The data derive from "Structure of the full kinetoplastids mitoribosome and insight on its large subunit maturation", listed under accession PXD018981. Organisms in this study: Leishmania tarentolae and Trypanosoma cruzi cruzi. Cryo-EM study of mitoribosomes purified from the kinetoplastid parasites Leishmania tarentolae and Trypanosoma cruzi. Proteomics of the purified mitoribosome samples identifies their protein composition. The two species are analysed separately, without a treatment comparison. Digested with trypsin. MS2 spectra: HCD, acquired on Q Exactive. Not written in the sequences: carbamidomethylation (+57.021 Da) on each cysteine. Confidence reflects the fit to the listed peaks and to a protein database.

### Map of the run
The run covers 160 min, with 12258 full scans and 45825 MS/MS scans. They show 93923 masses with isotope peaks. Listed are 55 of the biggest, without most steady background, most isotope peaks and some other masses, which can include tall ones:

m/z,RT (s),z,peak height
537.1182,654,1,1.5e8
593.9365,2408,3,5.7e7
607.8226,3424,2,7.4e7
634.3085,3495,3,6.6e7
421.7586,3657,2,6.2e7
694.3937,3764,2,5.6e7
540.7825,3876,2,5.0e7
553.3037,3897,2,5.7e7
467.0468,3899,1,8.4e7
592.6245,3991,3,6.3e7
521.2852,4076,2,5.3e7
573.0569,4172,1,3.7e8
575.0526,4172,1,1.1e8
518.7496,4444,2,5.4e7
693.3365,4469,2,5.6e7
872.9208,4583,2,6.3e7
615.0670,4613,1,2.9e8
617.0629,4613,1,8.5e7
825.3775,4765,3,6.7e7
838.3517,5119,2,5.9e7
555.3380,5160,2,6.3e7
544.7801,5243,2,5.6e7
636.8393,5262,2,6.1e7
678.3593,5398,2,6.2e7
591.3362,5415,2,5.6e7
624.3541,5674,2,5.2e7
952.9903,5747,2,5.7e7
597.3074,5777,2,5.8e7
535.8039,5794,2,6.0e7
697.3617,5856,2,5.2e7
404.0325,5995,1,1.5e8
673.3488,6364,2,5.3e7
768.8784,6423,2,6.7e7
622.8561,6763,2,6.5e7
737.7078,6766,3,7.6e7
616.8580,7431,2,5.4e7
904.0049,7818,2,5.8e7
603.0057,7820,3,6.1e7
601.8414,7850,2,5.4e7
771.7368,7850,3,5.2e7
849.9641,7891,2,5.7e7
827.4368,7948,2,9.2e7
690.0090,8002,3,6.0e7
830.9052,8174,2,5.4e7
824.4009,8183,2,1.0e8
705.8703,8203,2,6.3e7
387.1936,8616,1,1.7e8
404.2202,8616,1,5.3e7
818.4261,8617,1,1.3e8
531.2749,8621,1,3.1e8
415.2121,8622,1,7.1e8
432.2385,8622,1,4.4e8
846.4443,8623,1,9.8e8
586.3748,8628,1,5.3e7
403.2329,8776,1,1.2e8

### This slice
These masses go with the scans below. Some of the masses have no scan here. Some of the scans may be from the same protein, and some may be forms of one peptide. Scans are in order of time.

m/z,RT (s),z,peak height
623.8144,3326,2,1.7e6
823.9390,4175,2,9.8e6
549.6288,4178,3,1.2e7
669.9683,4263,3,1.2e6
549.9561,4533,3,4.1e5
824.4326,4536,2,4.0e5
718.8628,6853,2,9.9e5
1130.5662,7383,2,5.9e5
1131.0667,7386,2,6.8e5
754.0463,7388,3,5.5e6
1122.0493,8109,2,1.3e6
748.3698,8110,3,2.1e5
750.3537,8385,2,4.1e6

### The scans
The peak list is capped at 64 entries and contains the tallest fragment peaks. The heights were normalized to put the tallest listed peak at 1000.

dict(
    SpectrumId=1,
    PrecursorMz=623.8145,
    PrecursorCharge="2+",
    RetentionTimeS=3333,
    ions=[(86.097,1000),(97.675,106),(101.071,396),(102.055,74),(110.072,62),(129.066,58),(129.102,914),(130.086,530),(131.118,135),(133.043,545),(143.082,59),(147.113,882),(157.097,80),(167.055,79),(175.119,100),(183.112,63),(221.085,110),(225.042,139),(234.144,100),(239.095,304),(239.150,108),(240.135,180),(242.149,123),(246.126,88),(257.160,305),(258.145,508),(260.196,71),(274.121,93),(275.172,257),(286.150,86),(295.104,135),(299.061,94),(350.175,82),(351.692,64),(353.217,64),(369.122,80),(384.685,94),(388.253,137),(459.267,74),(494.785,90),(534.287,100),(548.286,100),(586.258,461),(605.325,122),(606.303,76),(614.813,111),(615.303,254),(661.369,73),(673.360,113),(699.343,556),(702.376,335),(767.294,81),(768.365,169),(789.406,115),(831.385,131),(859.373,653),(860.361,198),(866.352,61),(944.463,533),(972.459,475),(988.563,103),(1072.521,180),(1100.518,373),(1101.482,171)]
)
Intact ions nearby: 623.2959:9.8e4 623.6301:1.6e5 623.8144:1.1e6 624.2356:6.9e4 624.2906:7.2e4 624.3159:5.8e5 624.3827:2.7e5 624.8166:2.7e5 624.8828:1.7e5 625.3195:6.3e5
Fragment assignments:
imm. L/I: 86.097
imm. Q: 101.071
a1: 102.055
y1-H2O: 129.102
y1-NH3: 130.086
imm. C(cam): 133.043
y1: 147.113
int LQ: 242.149
int LC-CO: 246.126
y2-H2O: 257.160
y2-NH3: 258.145
int LC: 274.121
y2: 275.172
b2: 286.150
b6++: 350.175
y3: 388.253
y4: 548.286
b5: 586.258
prec-H2O++: 614.813
prec-NH3++: 615.303
y5: 661.369
b6: 699.343
b7: 859.373
a8: 944.463
b8: 972.459
a9: 1072.521
b9: 1100.518
Candidates:
* [Acetyl]-SRNGELCLQK, probability 99%

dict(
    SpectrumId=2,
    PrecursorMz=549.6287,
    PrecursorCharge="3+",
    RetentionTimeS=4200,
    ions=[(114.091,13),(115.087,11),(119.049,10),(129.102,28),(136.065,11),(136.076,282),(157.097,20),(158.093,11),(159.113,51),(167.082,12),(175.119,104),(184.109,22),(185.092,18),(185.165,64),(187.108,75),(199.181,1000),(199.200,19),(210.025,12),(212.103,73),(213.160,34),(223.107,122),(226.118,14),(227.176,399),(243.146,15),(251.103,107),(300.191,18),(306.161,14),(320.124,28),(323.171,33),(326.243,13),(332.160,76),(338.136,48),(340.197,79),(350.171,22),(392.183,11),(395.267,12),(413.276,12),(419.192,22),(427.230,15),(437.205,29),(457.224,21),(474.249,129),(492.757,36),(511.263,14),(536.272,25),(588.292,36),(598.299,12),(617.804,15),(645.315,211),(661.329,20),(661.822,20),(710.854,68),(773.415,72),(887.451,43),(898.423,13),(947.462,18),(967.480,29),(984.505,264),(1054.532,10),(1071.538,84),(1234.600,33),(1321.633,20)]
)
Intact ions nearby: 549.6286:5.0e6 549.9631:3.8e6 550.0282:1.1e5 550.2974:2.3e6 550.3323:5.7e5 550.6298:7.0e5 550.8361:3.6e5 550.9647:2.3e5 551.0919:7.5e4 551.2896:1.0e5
Fragment assignments:
imm. Y: 136.076
int SP-CO: 157.097
y1-NH3: 158.093
int VS-CO: 159.113
int SP-H2O: 167.082
y1: 175.119
int PN-CO: 184.109
int SP: 185.092
int IV-CO: 185.165
int VS: 187.108
a2: 199.181
int PN: 212.103
int IV: 213.160
int SY-CO: 223.107
b2: 227.176
int NK: 243.146
int SY: 251.103
int IVS: 300.191
y2: 306.161
int SYS-H2O: 320.124
b3: 326.243
int VSY-H2O: 332.160
int SYS: 338.136
int PNK: 340.197
int VSY: 350.171
b4-H2O: 395.267
b4: 413.276
int SPNK: 427.230
int VSYS: 437.205
y4-NH3: 457.224
y4: 474.249
y9++: 492.757
int PNKGN: 511.263
y10++: 536.272
y5: 588.292
y11++: 617.804
y6: 645.315
y13++: 710.854
y7: 773.415
y8: 887.451
y9-NH3: 967.480
y9: 984.505
y10: 1071.538
y11: 1234.600
y12: 1321.633
Candidates:
* IIVSYSPNKGNPAMR, probability 99%

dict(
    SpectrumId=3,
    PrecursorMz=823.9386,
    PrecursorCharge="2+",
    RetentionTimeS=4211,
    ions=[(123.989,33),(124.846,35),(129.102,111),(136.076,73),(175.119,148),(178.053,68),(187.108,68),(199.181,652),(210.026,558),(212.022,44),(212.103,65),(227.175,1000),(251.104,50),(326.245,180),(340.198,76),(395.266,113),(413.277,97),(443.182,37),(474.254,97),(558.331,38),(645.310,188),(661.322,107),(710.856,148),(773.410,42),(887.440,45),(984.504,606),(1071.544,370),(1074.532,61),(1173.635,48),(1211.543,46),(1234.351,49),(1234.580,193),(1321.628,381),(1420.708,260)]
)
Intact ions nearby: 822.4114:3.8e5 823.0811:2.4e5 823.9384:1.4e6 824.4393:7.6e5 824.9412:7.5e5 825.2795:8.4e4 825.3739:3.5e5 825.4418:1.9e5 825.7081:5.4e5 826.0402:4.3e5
The same neutral mass as scan 2, in a different charge state and at about the same time. The peaks in common include scan 2's y4, y6, y7, y8, y9, y10, y12 and y13++.
Fragment assignments:
imm. Y: 136.076
y1: 175.119
int VS: 187.108
a2: 199.181
int PN: 212.103
b2: 227.175
int SY: 251.104
b3: 326.245
int PNK: 340.198
b4-H2O: 395.266
b4: 413.277
y4: 474.254
b5-H2O: 558.331
y6: 645.310
y12++: 661.322
y13++: 710.856
y7: 773.410
y8: 887.440
y9: 984.504
y10: 1071.544
b11: 1173.635
y12: 1321.628
y13: 1420.708
Candidates:
* IIVSYSPNKGNPAMR, probability 99%

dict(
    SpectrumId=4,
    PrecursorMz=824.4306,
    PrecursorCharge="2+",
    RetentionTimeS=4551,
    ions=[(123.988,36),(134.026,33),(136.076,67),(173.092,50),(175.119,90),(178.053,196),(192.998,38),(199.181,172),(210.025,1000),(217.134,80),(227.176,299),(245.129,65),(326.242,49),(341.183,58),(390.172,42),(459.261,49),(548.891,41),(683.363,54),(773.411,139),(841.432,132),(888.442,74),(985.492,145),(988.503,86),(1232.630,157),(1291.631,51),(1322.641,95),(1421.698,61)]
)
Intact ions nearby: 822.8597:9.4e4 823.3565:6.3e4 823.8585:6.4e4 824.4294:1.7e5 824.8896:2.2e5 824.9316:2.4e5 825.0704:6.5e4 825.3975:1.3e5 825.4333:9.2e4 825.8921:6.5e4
Compared with scan 2, the neutral mass is about 0.98 Da heavier. The peaks in common include scan 2's b2, b3, y1 and y7. Moved by the same mass: that scan's y8 to 888.442, y9 to 985.492, y12 to 1322.641.
Fragment assignments:
imm. Y: 136.076
y1: 175.119
a2: 199.181
b2: 227.176
b3: 326.242
int PN[Deamidated]K: 341.183
y7: 773.411
y8: 888.442
y9: 985.492
y12: 1322.641
y13: 1421.698
Candidates:
* IIVSYSPN[Deamidated]KGNPAMR, probability 90%

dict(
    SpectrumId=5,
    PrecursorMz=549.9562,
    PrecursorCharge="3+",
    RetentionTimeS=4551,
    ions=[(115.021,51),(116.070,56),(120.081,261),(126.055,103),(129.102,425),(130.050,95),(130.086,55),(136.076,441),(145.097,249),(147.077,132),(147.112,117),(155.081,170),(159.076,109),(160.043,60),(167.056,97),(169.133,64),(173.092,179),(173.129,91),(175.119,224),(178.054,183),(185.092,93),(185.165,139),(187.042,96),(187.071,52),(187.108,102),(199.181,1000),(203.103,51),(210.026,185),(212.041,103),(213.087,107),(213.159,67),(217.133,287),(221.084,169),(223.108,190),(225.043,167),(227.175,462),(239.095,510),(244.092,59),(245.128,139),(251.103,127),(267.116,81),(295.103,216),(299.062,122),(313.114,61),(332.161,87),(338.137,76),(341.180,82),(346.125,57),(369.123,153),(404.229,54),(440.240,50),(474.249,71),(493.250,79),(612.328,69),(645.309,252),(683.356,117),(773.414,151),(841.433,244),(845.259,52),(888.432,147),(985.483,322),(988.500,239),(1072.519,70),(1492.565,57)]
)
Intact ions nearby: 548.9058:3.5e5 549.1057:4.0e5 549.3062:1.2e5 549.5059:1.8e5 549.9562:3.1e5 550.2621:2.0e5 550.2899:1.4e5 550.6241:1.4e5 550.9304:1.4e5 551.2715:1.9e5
Same neutral mass as scan 4, at another charge and at about the same time. Recurring here: scan 4's b2, y1, y7, y8 and y9.
Fragment assignments:
imm. Y: 136.076
y1: 175.119
a2: 199.181
b2: 227.175
int SYS: 338.137
int PN[Deamidated]K: 341.180
y4: 474.249
y9++: 493.250
y6: 645.309
y7: 773.414
y8: 888.432
y9: 985.483
y10: 1072.519
Candidates:
* IIVSYSPN[Deamidated]KGNPAMR, probability 99%

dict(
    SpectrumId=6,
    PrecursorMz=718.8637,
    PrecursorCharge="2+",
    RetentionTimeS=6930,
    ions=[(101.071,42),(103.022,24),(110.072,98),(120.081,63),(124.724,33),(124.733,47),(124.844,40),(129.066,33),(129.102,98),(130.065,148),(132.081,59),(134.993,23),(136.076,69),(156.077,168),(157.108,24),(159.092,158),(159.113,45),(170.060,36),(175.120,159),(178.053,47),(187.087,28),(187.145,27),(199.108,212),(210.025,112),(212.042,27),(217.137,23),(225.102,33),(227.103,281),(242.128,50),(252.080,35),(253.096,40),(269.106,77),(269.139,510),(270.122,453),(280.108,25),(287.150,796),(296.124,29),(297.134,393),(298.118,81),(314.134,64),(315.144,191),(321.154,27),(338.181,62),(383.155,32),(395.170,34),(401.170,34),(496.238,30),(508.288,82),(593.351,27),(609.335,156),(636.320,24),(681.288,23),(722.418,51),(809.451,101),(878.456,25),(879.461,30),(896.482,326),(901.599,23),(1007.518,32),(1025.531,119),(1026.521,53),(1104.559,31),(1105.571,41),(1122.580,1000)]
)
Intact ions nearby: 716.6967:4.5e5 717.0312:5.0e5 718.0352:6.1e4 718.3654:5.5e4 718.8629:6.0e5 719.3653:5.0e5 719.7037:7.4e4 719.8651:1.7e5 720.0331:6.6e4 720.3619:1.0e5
Fragment assignments:
a1: 101.071
imm. Y: 136.076
y1-H2O: 157.108
imm. W: 159.092
y1: 175.120
int PE-CO: 199.108
int PE: 227.103
a2: 287.150
int PES-H2O: 296.124
b2-H2O: 297.134
b2-NH3: 298.118
int PES: 314.134
b2: 315.144
y2-NH3: 321.154
y2: 338.181
b3-NH3: 395.170
y4: 508.288
y5: 609.335
y6: 722.418
y7: 809.451
y8-NH3: 879.461
y8: 896.482
y9-H2O: 1007.518
y9: 1025.531
y10-H2O: 1104.559
y10-H2O isotope: 1105.571
y10: 1122.580
Candidates:
* QWPESSITGIYR, probability 99%

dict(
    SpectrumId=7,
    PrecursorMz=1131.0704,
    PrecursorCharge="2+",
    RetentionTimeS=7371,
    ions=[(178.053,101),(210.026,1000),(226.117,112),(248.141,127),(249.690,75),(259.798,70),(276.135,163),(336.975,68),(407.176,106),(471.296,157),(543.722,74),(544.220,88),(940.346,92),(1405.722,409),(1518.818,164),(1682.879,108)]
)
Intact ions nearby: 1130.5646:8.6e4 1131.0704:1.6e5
Fragment assignments:
a2: 248.141
b2: 276.135
b3: 407.176
y4: 471.296
y11: 1405.722
y12: 1518.818
Candidates:
* QFMATYLPEFNRQYPQVK at M+1, probability 90%

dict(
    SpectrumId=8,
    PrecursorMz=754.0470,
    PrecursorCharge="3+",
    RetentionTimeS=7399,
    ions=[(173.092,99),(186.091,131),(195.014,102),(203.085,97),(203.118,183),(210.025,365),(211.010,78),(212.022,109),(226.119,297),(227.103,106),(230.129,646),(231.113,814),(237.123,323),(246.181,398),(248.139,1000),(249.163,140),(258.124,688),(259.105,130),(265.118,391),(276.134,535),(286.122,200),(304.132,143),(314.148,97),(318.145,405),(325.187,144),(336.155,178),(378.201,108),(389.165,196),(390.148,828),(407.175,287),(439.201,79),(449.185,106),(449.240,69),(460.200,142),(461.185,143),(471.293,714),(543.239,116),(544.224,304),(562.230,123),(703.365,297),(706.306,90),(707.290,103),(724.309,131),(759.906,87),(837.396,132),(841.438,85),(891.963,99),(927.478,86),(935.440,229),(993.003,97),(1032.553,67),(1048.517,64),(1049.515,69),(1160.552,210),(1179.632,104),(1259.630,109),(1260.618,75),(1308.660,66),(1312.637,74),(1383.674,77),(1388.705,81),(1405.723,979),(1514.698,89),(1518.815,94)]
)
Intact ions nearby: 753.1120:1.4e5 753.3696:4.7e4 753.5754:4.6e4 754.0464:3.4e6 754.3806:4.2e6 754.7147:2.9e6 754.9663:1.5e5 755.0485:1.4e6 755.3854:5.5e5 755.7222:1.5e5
Fragment assignments:
int AT: 173.092
int MA: 203.085
int PQ: 226.119
int PE: 227.103
int TY-CO: 237.123
y2: 246.181
a2: 248.139
b2-H2O: 258.124
b2-NH3: 259.105
int TY: 265.118
b2: 276.134
int MAT-H2O: 286.122
int MAT: 304.132
int ATY-H2O: 318.145
int PQV: 325.187
int ATY: 336.155
int TYL: 378.201
b3-H2O: 389.165
b3-NH3: 390.148
b3: 407.175
int ATYL: 449.240
b4-H2O: 460.200
b4-NH3: 461.185
y4: 471.293
b5-NH3: 562.230
y11++: 703.365
b6-H2O: 724.309
y12++: 759.906
b7-H2O: 837.396
y13++: 841.438
y14++: 891.963
y15++: 927.478
b8-NH3: 935.440
y16++: 993.003
y8: 1032.553
b17-H2O++: 1048.517
y9: 1179.632
y10: 1308.660
y11-NH3: 1388.705
y11: 1405.723
y12: 1518.815
Candidates:
* QFMATYLPEFNRQYPQVK, probability 99%

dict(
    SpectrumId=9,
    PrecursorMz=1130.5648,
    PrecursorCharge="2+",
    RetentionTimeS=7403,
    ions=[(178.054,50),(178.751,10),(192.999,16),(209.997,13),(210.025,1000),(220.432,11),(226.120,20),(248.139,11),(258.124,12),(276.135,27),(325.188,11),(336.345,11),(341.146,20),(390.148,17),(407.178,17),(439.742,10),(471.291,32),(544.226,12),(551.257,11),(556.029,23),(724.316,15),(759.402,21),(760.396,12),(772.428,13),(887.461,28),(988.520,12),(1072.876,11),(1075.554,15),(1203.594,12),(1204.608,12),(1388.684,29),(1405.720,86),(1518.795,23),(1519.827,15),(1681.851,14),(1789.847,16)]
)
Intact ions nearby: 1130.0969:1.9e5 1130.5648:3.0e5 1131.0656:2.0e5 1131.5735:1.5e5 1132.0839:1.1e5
The same neutral mass as scan 8, at another charge and at about the same time. Recurring here: that scan's b2, b3, y4, y11 and y12.
Fragment assignments:
a2: 248.139
b2-H2O: 258.124
b2: 276.135
b3-NH3: 390.148
b3: 407.178
y4: 471.291
b6-H2O: 724.316
y11-NH3: 1388.684
y11: 1405.720
y12: 1518.795
y13: 1681.851
b14: 1789.847
Candidates:
* QFMATYLPEFNRQYPQVK, probability 90%

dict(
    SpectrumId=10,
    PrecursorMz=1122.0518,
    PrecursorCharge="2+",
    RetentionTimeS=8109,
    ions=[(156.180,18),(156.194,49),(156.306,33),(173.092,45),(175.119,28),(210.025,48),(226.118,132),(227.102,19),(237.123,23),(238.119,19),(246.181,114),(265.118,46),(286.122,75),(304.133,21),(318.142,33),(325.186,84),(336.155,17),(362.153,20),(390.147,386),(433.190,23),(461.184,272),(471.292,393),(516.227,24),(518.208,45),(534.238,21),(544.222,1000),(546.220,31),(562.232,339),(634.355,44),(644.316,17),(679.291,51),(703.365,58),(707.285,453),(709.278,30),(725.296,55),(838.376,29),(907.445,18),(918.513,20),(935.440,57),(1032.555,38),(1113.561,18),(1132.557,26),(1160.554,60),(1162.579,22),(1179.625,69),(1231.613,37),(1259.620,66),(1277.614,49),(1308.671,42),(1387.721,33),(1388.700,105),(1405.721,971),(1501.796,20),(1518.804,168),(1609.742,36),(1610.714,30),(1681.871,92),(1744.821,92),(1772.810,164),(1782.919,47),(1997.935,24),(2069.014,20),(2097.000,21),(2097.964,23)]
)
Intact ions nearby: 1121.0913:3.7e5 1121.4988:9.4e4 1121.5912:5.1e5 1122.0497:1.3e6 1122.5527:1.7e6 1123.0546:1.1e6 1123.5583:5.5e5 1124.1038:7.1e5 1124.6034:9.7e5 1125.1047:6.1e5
Compared with scan 9, the neutral mass is about 17.03 Da lighter. The peaks in common include that scan's y4, y11, y12 and y13. Moved by the same mass: that scan's b3 to 390.147, b14 to 1772.810.
Fragment assignments:
int AT: 173.092
int PQ: 226.118
int PE: 227.102
int TY-CO: 237.123
y2: 246.181
int TY: 265.118
int MAT-H2O: 286.122
int MAT: 304.133
int ATY-H2O: 318.142
int PQV: 325.186
int ATY: 336.155
a3: 362.153
b3: 390.147
a4: 433.190
b4: 461.184
y4: 471.292
a5: 534.238
b5-H2O: 544.222
b5: 562.232
y5: 634.355
int PEFNR: 644.316
y11++: 703.365
b6-H2O: 707.285
b6: 725.296
b7: 838.376
y7: 918.513
b8: 935.440
y8: 1032.555
y9: 1179.625
y10: 1308.671
y11-H2O: 1387.721
y11-NH3: 1388.700
y11: 1405.721
y12: 1518.804
b13: 1609.742
y13: 1681.871
a14: 1744.821
b14: 1772.810
y14: 1782.919
b16: 1997.935
b17: 2097.000
Candidates:
* [Gln->pyro-Glu]-QFMATYLPEFNRQYPQVK, probability 99%

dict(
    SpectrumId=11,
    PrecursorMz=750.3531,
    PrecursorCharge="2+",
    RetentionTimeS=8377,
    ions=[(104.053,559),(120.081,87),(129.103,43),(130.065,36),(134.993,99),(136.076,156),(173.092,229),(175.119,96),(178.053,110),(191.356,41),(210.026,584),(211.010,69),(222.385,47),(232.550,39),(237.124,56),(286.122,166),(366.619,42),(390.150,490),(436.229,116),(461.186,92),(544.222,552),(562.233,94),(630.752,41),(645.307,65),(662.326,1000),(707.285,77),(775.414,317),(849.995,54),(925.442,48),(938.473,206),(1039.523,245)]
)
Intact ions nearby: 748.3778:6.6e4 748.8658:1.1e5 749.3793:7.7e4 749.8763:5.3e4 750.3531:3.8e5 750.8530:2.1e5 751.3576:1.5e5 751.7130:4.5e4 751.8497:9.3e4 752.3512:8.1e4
Against scan 10, the neutral mass is about 743.40 Da lighter. The peaks in common include that scan's b3, b4 and b5. Shifted by that mass: scan 10's y7 to 175.119 (y1 here), y9 to 436.229 (y3 here), y11 to 662.326 (y5 here), y12 to 775.414 (y6 here), y13 to 938.473 (y7 here).
Fragment assignments:
imm. M: 104.053
imm. F: 120.081
imm. Y: 136.076
int AT: 173.092
y1: 175.119
b3: 390.150
y3: 436.229
b4: 461.186
b5-H2O: 544.222
b5: 562.233
y5: 662.326
b6-H2O: 707.285
y6: 775.414
y7: 938.473
y8: 1039.523
Candidates:
* [Gln->pyro-Glu]-QFMATYLPEFNR, probability 99%

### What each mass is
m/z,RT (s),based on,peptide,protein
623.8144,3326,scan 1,[Acetyl]-SRNGELCLQK,Large ribosomal subunit protein mL43 (A0A640KQ43)
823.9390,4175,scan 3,IIVSYSPNKGNPAMR,Large ribosomal subunit protein mL43 (A0A640KQ43)
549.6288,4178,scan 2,IIVSYSPNKGNPAMR,Large ribosomal subunit protein mL43 (A0A640KQ43)
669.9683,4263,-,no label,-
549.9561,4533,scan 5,IIVSYSPN[Deamidated]KGNPAMR,Large ribosomal subunit protein mL43 (A0A640KQ43)
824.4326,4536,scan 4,IIVSYSPN[Deamidated]KGNPAMR,Large ribosomal subunit protein mL43 (A0A640KQ43)
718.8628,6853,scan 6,QWPESSITGIYR,Large ribosomal subunit protein mL43 (A0A640KQ43)
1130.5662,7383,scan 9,QFMATYLPEFNRQYPQVK,Large ribosomal subunit protein mL43 (A0A640KQ43)
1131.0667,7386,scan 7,QFMATYLPEFNRQYPQVK at M+1,Large ribosomal subunit protein mL43 (A0A640KQ43)
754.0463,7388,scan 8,QFMATYLPEFNRQYPQVK,Large ribosomal subunit protein mL43 (A0A640KQ43)
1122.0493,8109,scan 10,[Gln->pyro-Glu]-QFMATYLPEFNRQYPQVK,Large ribosomal subunit protein mL43 (A0A640KQ43)
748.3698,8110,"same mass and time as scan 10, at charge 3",[Gln->pyro-Glu]-QFMATYLPEFNRQYPQVK,Large ribosomal subunit protein mL43 (A0A640KQ43)
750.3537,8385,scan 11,[Gln->pyro-Glu]-QFMATYLPEFNR,Large ribosomal subunit protein mL43 (A0A640KQ43)

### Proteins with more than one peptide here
- Scans 1, 2, 3, 4, 5, 6, 7, 8, 9, 10 and 11: 5 peptides of Large ribosomal subunit protein mL43 (LtaPh_3120200, A0A640KQ43). These scans cover residues 2-44 and 51-62 of its 262 residues.